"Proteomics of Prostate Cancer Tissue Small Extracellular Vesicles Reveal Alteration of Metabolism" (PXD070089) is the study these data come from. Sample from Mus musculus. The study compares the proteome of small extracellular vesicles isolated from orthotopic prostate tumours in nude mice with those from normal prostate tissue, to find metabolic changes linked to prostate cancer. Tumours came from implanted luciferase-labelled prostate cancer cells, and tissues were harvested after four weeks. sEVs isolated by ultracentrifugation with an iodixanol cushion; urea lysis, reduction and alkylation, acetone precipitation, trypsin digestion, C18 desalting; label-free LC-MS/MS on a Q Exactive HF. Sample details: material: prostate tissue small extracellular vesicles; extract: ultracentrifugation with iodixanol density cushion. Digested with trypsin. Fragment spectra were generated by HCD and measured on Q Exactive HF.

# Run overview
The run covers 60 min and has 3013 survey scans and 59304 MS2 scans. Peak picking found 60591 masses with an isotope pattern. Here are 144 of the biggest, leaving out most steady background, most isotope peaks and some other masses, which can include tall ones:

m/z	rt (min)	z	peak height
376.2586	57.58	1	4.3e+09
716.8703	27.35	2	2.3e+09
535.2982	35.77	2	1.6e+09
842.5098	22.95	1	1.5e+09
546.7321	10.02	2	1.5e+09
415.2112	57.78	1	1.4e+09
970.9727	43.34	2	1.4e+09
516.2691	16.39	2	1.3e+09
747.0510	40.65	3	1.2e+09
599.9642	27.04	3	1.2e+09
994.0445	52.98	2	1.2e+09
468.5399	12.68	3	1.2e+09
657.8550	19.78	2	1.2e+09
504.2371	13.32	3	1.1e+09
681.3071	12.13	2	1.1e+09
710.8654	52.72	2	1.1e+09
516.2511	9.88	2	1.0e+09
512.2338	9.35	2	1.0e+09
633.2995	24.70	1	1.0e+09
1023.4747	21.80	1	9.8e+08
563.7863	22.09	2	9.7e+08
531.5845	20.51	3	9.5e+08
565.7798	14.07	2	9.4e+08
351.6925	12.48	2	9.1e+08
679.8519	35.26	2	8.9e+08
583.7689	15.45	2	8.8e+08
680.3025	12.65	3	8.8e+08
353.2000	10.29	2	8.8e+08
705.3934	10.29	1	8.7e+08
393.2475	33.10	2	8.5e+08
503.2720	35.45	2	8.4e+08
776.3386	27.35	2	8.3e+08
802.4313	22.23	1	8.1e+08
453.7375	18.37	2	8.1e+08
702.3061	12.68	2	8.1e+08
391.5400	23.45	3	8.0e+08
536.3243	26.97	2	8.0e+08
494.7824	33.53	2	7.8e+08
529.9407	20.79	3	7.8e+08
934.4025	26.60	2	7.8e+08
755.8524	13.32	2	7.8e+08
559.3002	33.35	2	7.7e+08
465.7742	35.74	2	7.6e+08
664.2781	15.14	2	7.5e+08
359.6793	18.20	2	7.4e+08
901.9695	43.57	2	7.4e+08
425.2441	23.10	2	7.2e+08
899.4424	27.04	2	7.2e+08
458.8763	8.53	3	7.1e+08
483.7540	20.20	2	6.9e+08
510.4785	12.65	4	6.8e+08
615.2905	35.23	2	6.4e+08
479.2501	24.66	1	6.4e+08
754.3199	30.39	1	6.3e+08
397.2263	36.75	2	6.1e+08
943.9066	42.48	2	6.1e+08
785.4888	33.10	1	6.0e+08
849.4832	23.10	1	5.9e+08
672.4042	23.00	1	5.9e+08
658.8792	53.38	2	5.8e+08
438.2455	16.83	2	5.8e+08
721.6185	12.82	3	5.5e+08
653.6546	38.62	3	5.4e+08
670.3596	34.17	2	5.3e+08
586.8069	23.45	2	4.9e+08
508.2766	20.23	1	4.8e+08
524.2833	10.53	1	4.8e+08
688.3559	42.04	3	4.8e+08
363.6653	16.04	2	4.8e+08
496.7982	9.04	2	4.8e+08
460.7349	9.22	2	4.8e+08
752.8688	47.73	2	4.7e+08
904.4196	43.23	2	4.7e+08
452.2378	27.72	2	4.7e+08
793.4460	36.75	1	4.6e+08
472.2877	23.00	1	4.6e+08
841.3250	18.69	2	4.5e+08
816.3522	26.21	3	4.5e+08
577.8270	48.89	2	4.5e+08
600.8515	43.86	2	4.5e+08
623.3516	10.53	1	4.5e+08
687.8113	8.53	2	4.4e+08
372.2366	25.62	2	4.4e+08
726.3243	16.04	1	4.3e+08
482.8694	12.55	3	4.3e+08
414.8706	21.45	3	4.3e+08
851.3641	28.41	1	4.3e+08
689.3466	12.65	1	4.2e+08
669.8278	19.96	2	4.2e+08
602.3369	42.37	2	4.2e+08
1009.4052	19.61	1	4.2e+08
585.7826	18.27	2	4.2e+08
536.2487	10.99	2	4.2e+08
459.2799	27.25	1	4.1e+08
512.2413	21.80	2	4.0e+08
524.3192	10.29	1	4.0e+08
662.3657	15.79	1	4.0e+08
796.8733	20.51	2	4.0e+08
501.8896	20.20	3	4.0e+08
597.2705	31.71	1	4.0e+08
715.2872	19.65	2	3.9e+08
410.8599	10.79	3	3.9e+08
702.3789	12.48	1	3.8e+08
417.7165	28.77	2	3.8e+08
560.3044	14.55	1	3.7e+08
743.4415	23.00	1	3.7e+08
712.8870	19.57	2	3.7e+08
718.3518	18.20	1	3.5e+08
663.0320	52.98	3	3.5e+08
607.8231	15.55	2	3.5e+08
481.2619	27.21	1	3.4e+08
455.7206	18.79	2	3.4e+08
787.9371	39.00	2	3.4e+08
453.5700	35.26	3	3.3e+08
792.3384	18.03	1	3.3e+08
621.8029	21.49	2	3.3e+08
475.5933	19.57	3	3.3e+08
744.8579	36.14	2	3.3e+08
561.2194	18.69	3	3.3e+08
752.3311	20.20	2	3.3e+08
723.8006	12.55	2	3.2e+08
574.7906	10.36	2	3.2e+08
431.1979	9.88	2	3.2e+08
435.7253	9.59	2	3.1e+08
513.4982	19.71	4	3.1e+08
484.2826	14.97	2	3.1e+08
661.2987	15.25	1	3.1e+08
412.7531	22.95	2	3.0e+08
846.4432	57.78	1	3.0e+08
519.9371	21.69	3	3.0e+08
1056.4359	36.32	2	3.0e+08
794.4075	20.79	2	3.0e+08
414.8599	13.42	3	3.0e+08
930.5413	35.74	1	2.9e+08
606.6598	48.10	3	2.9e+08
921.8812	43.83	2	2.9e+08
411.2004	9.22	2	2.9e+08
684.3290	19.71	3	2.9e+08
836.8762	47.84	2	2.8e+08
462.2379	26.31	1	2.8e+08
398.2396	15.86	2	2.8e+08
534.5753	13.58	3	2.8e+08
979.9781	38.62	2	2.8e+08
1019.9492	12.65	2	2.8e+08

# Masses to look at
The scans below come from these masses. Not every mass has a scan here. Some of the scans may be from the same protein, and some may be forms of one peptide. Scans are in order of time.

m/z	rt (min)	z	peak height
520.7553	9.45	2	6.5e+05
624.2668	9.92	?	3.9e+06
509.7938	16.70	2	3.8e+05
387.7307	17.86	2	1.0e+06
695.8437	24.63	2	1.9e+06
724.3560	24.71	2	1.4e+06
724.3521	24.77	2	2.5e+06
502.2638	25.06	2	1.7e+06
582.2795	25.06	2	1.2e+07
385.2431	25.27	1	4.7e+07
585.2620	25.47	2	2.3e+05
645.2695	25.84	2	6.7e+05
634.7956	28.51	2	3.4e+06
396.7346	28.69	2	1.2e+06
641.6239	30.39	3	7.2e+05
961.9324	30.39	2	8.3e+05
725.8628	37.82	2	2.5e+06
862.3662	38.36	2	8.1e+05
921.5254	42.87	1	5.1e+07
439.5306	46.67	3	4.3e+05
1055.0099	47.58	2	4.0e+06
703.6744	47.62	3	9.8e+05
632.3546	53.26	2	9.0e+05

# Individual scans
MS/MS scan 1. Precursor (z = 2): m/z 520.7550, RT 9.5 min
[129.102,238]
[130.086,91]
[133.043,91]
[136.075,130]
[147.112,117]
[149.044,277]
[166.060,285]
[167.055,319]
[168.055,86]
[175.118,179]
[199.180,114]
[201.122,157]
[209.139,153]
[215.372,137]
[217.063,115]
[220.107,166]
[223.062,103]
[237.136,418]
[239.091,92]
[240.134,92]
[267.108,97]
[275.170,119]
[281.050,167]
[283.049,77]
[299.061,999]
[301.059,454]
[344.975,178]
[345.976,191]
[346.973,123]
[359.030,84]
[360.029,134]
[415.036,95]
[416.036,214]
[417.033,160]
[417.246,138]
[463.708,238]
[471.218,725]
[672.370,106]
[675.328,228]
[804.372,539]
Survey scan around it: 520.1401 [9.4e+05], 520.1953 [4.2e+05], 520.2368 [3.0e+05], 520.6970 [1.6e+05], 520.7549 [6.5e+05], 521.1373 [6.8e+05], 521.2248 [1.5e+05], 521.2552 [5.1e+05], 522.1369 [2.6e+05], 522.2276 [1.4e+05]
Likeliest peptide: VHEEEIRE, 0.98
From: Desmin (Des, P31001)
What each peak is: 471.22 -> y7²⁺, 804.37 -> y6, 237.14 -> b2, 675.33 -> y5, 209.14 -> a2, 417.25 -> y3

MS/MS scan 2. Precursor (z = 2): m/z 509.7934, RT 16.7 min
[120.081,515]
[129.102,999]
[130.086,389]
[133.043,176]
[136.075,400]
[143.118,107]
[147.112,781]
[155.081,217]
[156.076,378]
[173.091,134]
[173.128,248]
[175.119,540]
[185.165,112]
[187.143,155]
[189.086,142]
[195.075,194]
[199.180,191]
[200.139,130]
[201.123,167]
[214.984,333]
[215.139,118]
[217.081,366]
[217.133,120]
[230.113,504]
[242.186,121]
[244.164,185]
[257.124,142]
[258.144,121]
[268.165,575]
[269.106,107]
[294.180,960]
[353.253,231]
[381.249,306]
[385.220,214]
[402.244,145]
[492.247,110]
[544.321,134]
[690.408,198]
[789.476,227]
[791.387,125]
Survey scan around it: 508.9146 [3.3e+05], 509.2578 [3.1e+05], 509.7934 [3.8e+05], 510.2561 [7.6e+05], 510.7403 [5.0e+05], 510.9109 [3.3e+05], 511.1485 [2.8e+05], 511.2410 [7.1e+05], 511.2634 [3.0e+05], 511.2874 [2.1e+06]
Likeliest peptide: TQVIETTVK, 0.55
From: Complement factor H (Cfh, P06909), if the peptide is right
What each peak is: 129.10 -> y1-H2O, 147.11 -> y1, 230.11 -> b2, 130.09 -> y1-NH3, 789.48 -> y7, 690.41 -> y6

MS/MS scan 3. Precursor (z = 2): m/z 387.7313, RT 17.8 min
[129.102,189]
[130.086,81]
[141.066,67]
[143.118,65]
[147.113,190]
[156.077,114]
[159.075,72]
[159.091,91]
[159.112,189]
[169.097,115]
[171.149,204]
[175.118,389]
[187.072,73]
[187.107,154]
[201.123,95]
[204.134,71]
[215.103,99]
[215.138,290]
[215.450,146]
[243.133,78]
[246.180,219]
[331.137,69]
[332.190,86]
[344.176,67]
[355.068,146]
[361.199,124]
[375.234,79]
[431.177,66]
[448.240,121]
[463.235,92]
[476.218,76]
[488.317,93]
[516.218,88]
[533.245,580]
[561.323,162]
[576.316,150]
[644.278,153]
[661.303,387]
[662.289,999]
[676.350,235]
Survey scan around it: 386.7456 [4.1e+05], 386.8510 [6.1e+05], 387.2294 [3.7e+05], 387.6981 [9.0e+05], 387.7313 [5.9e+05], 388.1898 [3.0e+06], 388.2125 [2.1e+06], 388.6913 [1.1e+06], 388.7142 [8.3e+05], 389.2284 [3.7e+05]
Likeliest peptide: VVIMGAGK, 0.98
From: Neutral alpha-glucosidase AB (Ganab, Q8BHN3)
What each peak is: 171.15 -> a2, 147.11 -> y1, 129.10 -> y1-H2O, 187.11 -> y2-NH3, 576.32 -> y6, 463.24 -> y5, 332.19 -> y4, 130.09 -> y1-NH3, 204.13 -> y2

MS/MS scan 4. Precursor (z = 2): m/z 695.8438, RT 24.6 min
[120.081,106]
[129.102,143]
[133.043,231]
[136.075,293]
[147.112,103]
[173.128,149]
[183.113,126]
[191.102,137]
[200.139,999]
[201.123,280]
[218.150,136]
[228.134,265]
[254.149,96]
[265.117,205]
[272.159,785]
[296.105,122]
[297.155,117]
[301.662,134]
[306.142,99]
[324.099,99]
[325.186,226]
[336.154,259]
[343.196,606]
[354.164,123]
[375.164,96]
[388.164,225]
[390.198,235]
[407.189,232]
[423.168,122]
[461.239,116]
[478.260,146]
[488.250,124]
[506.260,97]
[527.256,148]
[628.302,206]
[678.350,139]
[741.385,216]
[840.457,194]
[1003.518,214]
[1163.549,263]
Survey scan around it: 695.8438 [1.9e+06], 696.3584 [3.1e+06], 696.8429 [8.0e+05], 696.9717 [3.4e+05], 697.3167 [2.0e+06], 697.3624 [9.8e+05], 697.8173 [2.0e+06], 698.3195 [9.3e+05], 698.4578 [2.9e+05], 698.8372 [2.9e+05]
Likeliest peptide: NIC(+57.02)YVITHGDAK, 0.99
From: Myosin regulatory light chain 11 (Myl11, P97457)
What each peak is: 200.14 -> a2, 136.08 -> imm. Y, 201.12 -> y2-NH3, 228.13 -> b2, 1163.55 -> y10, 390.20 -> y4, 133.04 -> imm. C(cam), 388.16 -> b3, 741.39 -> y7, 1003.52 -> y9, 628.30 -> y6, 840.46 -> y8, 527.26 -> y5, 129.10 -> y1-H2O, 218.15 -> y2, 296.11 -> int C(+57.02)Y-CO, 423.17 -> int C(+57.02)YV, 147.11 -> y1, 324.10 -> int C(+57.02)Y, 306.14 -> y6-NH3²⁺

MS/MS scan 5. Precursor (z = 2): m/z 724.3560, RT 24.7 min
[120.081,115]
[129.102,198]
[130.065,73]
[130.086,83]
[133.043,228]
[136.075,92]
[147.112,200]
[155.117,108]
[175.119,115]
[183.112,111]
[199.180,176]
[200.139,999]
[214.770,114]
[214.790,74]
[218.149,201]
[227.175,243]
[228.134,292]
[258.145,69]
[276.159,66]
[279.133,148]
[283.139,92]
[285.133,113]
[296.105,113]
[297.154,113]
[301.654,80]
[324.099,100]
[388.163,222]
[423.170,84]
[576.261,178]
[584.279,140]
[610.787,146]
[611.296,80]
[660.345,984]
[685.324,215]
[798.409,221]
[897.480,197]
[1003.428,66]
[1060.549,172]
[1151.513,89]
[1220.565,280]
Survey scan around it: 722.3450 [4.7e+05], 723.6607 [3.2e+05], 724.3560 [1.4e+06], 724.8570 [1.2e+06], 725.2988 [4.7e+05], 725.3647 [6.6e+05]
Likeliest peptide: NIC(+57.02)YVITH(+57.02)GDAK, 0.40; NIC(+57.02)YVITHGD(+57.02)AK, 0.30
Localization is not certain.
From: Myosin regulatory light chain 11 (Myl11, P97457), if the peptide is right
What each peak is (best match): 200.14 -> a2, 228.13 -> b2, 1220.57 -> y10, 133.04 -> imm. C(cam), 388.16 -> b3, 798.41 -> y7, 685.32 -> y6, 218.15 -> y2, 147.11 -> y1, 129.10 -> y1-H2O, 897.48 -> y8, 1060.55 -> y9, 610.79 -> y10²⁺, 584.28 -> y5, 296.11 -> int C(+57.02)Y-CO, 324.10 -> int C(+57.02)Y, 136.08 -> imm. Y, 423.17 -> int C(+57.02)YV, 130.09 -> y1-NH3

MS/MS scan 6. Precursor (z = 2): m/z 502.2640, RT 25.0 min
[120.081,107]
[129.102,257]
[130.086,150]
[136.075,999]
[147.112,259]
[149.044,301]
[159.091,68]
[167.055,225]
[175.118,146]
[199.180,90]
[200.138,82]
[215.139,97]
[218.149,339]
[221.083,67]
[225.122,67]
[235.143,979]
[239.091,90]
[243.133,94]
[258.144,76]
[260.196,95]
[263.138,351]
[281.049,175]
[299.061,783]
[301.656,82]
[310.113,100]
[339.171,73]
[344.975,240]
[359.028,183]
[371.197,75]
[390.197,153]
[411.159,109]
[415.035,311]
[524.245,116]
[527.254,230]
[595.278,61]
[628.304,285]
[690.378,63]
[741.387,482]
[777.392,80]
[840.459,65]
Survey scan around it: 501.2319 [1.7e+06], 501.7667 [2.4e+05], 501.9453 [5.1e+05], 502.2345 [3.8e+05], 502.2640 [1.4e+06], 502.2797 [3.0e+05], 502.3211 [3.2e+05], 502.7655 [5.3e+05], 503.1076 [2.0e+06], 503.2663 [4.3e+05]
Against scan 4, the neutral mass is about 387.16 Da lighter. Shared peaks include scan 4's y1, y2, y4, y5, y6, y7 and y8.
Likeliest peptide: YVITHGDAK, 0.99
From: Myosin regulatory light chain 11 (Myl11, P97457)
What each peak is: 136.08 -> imm. Y, 235.14 -> a2, 741.39 -> y7, 263.14 -> b2, 218.15 -> y2, 628.30 -> y6, 147.11 -> y1, 129.10 -> y1-H2O, 527.25 -> y5, 390.20 -> y4, 130.09 -> y1-NH3, 411.16 -> int THGD, 310.11 -> int HGD, 215.14 -> int IT, 200.14 -> y2-H2O, 371.20 -> y7²⁺, 840.46 -> y8

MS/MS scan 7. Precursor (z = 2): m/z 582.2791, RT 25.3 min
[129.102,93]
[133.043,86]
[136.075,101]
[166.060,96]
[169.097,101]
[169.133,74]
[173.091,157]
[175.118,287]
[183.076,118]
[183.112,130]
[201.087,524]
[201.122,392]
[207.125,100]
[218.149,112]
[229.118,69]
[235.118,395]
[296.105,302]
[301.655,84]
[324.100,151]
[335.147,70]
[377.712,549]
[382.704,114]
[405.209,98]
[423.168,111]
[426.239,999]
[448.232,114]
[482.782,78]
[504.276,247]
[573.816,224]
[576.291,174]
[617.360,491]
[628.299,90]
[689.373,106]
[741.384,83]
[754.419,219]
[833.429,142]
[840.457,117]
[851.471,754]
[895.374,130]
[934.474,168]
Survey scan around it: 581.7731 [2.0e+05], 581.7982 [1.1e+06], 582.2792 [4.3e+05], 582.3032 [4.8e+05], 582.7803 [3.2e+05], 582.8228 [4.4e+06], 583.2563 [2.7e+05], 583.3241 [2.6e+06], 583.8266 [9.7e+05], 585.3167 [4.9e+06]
Against scan 6, this peptide measures about 160.03 Da heavier. The two peak together, so the shorter may have broken off the longer in the ion source. The peaks in common include scan 6's y2, y6, y7 and y8. Moved by the same mass: scan 6's b2 to 423.17 (b3 here).
Likeliest peptide: C(+57.02)YVITHGDAK, 0.55
From: Myosin regulatory light chain 11 (Myl11, P97457), if the peptide is right
What each peak is: 201.12 -> y2-NH3, 296.11 -> a2, 324.10 -> b2, 840.46 -> y8, 218.15 -> y2, 423.17 -> b3, 136.08 -> imm. Y, 129.10 -> y1-H2O, 628.30 -> y6, 133.04 -> a1, 741.38 -> y7

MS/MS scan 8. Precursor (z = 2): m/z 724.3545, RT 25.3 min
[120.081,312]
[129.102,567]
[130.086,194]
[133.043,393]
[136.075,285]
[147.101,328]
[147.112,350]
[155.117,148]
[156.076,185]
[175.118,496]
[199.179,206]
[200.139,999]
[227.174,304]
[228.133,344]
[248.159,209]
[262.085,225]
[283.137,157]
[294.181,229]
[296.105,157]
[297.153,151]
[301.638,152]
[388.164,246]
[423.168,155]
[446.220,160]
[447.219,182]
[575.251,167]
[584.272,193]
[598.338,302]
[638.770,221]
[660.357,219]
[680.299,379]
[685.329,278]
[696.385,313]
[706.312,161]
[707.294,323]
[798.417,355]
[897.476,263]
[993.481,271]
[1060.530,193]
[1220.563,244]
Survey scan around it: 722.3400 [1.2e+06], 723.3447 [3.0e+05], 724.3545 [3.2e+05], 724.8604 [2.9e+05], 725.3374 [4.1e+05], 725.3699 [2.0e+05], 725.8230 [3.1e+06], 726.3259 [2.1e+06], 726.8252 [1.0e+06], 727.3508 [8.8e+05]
Compared with scan 4, this peptide measures about 57.02 Da heavier. Recurring here: that scan's b2, b3 and y1. Shifted by that mass: that scan's y4 to 447.22, y5 to 584.27, y6 to 685.33, y7 to 798.42, y8 to 897.48.
Likeliest peptide: NIC(+57.02)YVITHGD(+57.02)AK, 0.70
From: Myosin regulatory light chain 11 (Myl11, P97457), if the peptide is right
What each peak is: 200.14 -> a2, 129.10 -> y1-H2O, 133.04 -> imm. C(cam), 798.42 -> y7, 147.11 -> y1, 228.13 -> b2, 136.08 -> imm. Y, 685.33 -> y6, 897.48 -> y8, 388.16 -> b3, 1220.56 -> y10, 130.09 -> y1-NH3, 584.27 -> y5, 1060.53 -> y9, 447.22 -> y4, 423.17 -> int C(+57.02)YV

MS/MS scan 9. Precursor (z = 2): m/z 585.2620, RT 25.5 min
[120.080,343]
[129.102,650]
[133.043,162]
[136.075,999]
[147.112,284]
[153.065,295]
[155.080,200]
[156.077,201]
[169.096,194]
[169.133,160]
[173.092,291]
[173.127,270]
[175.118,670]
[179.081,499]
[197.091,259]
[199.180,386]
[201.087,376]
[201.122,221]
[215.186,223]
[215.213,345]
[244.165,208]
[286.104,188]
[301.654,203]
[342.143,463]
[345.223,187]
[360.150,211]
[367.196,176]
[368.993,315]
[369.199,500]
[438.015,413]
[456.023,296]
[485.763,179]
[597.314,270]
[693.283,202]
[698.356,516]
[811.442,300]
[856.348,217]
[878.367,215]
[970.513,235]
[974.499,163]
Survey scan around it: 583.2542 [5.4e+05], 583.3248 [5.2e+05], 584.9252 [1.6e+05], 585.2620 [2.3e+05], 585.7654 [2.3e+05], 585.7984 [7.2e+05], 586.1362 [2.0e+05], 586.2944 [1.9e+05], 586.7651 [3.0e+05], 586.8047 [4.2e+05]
Likeliest peptide: AELYEEEMR, 0.75
From: Desmin (Des, P31001), if the peptide is right
What each peak is: 136.08 -> imm. Y, 175.12 -> y1, 201.09 -> b2, 173.09 -> a2, 856.35 -> y6, 693.28 -> y5

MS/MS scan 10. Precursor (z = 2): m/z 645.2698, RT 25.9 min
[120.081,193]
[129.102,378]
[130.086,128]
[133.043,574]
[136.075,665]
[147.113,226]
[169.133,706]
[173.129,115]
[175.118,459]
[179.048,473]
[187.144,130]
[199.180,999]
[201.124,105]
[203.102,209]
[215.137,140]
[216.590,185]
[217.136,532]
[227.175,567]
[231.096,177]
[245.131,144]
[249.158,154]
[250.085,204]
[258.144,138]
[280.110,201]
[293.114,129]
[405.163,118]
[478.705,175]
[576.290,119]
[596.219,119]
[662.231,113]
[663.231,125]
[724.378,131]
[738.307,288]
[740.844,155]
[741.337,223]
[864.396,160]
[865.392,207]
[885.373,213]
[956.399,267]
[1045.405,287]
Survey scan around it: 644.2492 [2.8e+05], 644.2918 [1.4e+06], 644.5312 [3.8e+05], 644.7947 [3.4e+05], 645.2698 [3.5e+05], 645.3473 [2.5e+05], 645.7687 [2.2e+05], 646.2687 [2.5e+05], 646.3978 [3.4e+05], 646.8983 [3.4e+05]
Likeliest peptide: LMC(+57.02)FSC(+57.02)TDQK, 0.85
From: Lymphocyte antigen 6E (Ly6e, Q64253)
What each peak is: 133.04 -> imm. C(cam), 217.14 -> a2, 129.10 -> y1-H2O, 738.31 -> y6, 1045.41 -> y8, 147.11 -> y1, 885.37 -> y7, 120.08 -> imm. F, 245.13 -> b2, 258.14 -> y2-NH3, 130.09 -> y1-NH3, 405.16 -> b3

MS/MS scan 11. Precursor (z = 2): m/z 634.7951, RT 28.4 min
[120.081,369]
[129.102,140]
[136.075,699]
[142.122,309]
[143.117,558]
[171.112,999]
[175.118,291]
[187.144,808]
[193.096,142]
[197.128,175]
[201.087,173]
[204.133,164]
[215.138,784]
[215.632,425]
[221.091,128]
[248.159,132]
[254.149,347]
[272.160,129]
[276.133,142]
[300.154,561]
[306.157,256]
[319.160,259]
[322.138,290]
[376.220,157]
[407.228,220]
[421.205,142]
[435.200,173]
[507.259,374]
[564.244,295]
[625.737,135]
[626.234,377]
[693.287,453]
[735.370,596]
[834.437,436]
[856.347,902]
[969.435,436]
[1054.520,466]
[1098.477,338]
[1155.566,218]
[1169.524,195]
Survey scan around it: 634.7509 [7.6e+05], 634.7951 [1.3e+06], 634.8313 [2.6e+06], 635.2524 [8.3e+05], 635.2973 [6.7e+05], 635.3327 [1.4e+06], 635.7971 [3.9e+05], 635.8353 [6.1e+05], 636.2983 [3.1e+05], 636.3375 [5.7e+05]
Likeliest peptide: VAELYEEEMR, 0.99
From: Desmin (Des, P31001)
What each peak is: 171.11 -> b2, 856.35 -> y6, 136.08 -> imm. Y, 300.15 -> b3, 143.12 -> a2, 693.29 -> y5, 969.44 -> y7, 1098.48 -> y8, 564.24 -> y4, 175.12 -> y1, 306.16 -> y2, 1169.52 -> y9, 201.09 -> int AE, 435.20 -> y3, 272.16 -> a3

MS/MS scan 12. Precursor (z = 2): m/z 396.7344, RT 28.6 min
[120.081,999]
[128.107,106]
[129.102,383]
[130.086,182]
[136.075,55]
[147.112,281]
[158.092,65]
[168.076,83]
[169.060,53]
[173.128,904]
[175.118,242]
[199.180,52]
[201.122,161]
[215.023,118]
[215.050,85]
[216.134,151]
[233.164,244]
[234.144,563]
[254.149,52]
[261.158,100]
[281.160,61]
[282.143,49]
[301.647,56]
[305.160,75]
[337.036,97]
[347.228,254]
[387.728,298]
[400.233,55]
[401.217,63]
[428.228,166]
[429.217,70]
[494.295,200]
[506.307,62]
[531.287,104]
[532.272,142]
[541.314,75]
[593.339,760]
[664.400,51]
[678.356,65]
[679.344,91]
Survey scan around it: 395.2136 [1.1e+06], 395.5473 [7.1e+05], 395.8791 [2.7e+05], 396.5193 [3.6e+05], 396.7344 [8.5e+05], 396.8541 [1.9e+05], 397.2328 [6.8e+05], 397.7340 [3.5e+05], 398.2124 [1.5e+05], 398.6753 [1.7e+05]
Likeliest peptide: QGLFLSK, 0.95
From: Serpin B6 (Serpinb6, Q60854) (or a close relative)
What each peak is: 120.08 -> imm. F, 173.13 -> int LS-CO, 234.14 -> y2, 129.10 -> y1-H2O, 387.73 -> precursor-H2O²⁺, 147.11 -> y1, 347.23 -> y3, 233.16 -> int LF-CO, 494.30 -> y4, 130.09 -> y1-NH3, 428.23 -> b4-H2O, 201.12 -> int LS, 216.13 -> y2-H2O, 261.16 -> int LF, 168.08 -> b2-H2O, 541.31 -> b5-H2O, 158.09 -> a2, 281.16 -> b3-H2O, 169.06 -> b2-NH3, 664.40 -> y6, 282.14 -> b3-NH3

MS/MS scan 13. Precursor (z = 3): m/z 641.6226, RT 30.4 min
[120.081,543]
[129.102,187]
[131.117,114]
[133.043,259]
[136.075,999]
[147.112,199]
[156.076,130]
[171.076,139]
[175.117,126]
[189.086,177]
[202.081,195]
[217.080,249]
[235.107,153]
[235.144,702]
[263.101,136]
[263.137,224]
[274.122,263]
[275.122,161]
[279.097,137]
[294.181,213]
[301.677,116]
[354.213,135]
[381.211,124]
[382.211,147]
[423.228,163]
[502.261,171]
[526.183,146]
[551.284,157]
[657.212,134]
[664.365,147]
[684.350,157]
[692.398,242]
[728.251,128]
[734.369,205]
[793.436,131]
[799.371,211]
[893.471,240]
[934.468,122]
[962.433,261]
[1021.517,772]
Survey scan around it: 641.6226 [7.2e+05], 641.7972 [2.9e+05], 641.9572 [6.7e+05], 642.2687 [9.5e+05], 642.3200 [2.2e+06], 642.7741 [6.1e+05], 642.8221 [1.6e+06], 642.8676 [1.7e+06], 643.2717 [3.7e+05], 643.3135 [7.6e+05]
Likeliest peptide: HNNC(+57.02)MAEC(+57.02)LTPTIYAK, 0.90
From: Creatine kinase S-type, mitochondrial (Ckmt2, Q6P8J7)
What each peak is: 136.08 -> imm. Y, 133.04 -> imm. C(cam), 692.40 -> y6, 147.11 -> y1, 129.10 -> y1-H2O, 526.18 -> b4, 657.21 -> b5, 793.44 -> y7, 728.25 -> b6, 381.21 -> y3

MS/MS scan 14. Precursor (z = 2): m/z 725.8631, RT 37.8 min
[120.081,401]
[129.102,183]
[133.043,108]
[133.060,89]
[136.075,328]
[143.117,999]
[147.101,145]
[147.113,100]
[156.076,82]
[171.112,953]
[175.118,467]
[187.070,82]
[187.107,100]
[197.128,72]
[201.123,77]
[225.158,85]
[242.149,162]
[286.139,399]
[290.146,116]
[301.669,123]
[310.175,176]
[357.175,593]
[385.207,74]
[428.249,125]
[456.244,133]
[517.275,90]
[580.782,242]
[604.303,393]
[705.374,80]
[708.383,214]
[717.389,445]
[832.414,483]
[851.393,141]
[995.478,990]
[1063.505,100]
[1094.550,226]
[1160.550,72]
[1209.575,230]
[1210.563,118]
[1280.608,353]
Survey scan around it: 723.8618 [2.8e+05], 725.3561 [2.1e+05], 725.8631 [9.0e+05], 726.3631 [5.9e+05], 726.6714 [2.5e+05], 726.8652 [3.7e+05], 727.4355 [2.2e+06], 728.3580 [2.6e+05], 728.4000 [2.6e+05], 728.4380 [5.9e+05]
Likeliest peptide: AVADVYDISNIDR, 0.99
From: Creatine kinase S-type, mitochondrial (Ckmt2, Q6P8J7)
What each peak is: 143.12 -> a2, 995.48 -> y8, 171.11 -> b2, 357.18 -> b4, 832.41 -> y7, 175.12 -> y1, 717.39 -> y6, 286.14 -> int VAD, 604.30 -> y5, 1280.61 -> y11, 136.08 -> imm. Y, 1209.58 -> y10, 1094.55 -> y9, 242.15 -> b3, 456.24 -> b5, 428.25 -> a5, 290.15 -> y2, 517.28 -> y4, 187.07 -> int AD, 201.12 -> int IS, 385.21 -> int VADV

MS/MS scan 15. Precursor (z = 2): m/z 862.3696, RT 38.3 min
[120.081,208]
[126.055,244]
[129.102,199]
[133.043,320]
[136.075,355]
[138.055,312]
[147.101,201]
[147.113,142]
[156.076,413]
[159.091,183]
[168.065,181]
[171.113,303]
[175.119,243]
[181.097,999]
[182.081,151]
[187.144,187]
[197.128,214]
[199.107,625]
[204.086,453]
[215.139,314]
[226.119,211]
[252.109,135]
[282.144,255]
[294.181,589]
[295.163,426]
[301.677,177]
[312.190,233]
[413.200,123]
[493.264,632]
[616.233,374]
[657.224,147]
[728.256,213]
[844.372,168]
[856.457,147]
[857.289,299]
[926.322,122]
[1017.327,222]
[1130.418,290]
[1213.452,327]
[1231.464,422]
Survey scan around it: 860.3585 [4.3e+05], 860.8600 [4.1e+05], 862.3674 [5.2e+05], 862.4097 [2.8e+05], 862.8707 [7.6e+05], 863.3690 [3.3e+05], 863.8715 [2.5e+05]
Relative to scan 13, this peptide measures about 199.12 Da lighter. Shared peaks include that scan's b5 and b6. Shifted by that mass: that scan's y6 to 493.26 (y4 here).
Likeliest peptide: HNNC(+57.02)MAEC(+57.02)LTPTIY, 0.99
From: Creatine kinase S-type, mitochondrial (Ckmt2, Q6P8J7)
What each peak is: 493.26 -> y4, 294.18 -> int LTP-H2O, 295.16 -> y2, 1231.46 -> b10, 616.23 -> b10²⁺, 136.08 -> imm. Y, 1213.45 -> b10-H2O, 133.04 -> imm. C(cam), 857.29 -> b7, 1130.42 -> b9, 312.19 -> int LTP, 1017.33 -> b8, 728.26 -> b6, 182.08 -> y1, 657.22 -> b5, 252.11 -> b2

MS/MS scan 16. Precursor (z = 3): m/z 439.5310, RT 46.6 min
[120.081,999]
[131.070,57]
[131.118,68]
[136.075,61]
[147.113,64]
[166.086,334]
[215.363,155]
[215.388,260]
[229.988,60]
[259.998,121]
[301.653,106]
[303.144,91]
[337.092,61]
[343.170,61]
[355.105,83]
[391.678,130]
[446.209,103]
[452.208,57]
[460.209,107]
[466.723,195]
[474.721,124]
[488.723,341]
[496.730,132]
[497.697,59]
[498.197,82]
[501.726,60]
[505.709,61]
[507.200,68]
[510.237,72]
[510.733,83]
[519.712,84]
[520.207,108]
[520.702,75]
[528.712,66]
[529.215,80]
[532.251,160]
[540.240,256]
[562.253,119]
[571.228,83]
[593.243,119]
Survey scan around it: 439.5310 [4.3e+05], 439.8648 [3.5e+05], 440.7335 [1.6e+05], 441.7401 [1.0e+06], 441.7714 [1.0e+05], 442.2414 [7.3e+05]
Likeliest peptide: not identified

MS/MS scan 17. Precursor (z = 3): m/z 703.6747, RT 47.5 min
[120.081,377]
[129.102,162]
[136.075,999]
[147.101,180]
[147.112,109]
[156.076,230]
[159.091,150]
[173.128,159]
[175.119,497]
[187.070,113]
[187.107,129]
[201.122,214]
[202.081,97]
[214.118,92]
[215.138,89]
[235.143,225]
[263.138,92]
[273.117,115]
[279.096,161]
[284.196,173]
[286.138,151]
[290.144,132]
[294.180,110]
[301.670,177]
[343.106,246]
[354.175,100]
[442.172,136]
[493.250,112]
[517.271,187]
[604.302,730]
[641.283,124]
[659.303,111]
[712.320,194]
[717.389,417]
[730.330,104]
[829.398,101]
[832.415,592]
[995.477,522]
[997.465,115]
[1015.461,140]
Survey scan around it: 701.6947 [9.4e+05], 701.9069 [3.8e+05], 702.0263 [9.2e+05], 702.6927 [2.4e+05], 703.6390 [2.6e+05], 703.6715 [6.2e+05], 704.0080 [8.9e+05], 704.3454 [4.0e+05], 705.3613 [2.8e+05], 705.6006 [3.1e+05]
Compared with scan 14, this peptide measures about 658.29 Da heavier. Recurring here: scan 14's y1, y2, y4, y5, y6, y7 and y8. Shifted by that mass: that scan's b2 to 829.40 (b10 here), b4 to 1015.46 (b12 here).
Likeliest peptide: GTGGVDTAAVADVYDISNIDR, 0.99
From: Creatine kinase S-type, mitochondrial (Ckmt2, Q6P8J7)
What each peak is: 136.08 -> imm. Y, 604.30 -> y5, 832.42 -> y7, 995.48 -> y8, 175.12 -> y1, 717.39 -> y6, 235.14 -> int VY-CO, 201.12 -> int IS, 712.32 -> b9-H2O, 517.27 -> y4, 279.10 -> int YD, 173.13 -> int IS-CO, 286.14 -> int VAD, 1015.46 -> b12, 290.14 -> y2, 641.28 -> b8-H2O, 997.47 -> b12-H2O, 273.12 -> b4, 187.07 -> int AD, 659.30 -> b8, 730.33 -> b9, 829.40 -> b10, 354.18 -> b5-H2O, 202.08 -> int SN, 214.12 -> int GGV, 263.14 -> int VY

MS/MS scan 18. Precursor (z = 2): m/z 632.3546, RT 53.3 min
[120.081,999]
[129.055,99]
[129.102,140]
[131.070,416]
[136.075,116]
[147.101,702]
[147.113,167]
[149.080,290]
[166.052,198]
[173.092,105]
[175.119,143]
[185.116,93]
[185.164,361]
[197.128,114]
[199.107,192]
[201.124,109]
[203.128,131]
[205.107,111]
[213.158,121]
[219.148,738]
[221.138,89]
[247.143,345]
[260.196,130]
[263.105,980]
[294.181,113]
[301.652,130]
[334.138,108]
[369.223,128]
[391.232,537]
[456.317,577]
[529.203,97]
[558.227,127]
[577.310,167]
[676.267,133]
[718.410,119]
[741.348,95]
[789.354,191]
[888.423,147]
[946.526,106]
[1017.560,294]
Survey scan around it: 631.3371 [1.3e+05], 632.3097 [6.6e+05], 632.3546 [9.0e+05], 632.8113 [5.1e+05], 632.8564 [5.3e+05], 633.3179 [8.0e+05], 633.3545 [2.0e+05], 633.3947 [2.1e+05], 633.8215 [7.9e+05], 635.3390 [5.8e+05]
Likeliest peptide: VFADLFDPVIK, 0.99
From: Creatine kinase S-type, mitochondrial (Ckmt2, Q6P8J7)
What each peak is: 120.08 -> imm. F, 219.15 -> a2, 456.32 -> y4, 247.14 -> b2, 1017.56 -> y9, 147.11 -> y1, 129.10 -> y1-H2O, 260.20 -> y2, 718.41 -> y6, 334.14 -> int FAD, 946.53 -> y8

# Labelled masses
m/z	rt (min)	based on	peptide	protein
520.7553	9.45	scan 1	VHEEEIRE	Des
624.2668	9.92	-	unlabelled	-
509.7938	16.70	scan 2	TQVIETTVK (uncertain)	Cfh, if the peptide is right
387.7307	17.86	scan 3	VVIMGAGK	Ganab
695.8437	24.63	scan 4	NIC(+57.02)YVITHGDAK	Myl11
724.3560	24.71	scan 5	NIC(+57.02)YVITH(+57.02)GDAK (only a guess)	Myl11, if the peptide is right
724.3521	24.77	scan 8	NIC(+57.02)YVITHGD(+57.02)AK (uncertain)	Myl11, if the peptide is right
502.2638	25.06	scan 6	YVITHGDAK	Myl11
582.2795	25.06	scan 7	C(+57.02)YVITHGDAK (uncertain)	Myl11, if the peptide is right
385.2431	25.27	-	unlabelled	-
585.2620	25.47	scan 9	AELYEEEMR (uncertain)	Des, if the peptide is right
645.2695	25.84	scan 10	LMC(+57.02)FSC(+57.02)TDQK	Ly6e
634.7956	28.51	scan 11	VAELYEEEMR	Des
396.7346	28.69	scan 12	QGLFLSK	Serpinb6 (or a close relative)
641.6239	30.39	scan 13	HNNC(+57.02)MAEC(+57.02)LTPTIYAK	Ckmt2
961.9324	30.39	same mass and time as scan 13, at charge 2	HNNC(+57.02)MAEC(+57.02)LTPTIYAK	Ckmt2
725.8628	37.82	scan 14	AVADVYDISNIDR	Ckmt2
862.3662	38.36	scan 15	HNNC(+57.02)MAEC(+57.02)LTPTIY	Ckmt2
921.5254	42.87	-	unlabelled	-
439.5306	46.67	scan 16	unlabelled	-
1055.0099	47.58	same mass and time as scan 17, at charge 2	GTGGVDTAAVADVYDISNIDR	Ckmt2
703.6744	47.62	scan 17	GTGGVDTAAVADVYDISNIDR	Ckmt2
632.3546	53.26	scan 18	VFADLFDPVIK	Ckmt2

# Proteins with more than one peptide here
- Scans 1 and 11: 2 peptides of Desmin (Des, P31001). These scans cover residues 150-159 and 241-248 of its 469 residues. Scan 9 may belong here too.
- Scans 4 and 6: 2 peptides of Myosin regulatory light chain 11 (Myl11, P97457). These scans cover residues 155-166 of its 169 residues. Scans 5, 7 and 8 may belong here too.
- Scans 13, 14, 15, 17 and 18: 5 peptides of Creatine kinase S-type, mitochondrial (Ckmt2, Q6P8J7). These scans cover residues 60-75, 118-128 and 355-375 of its 419 residues.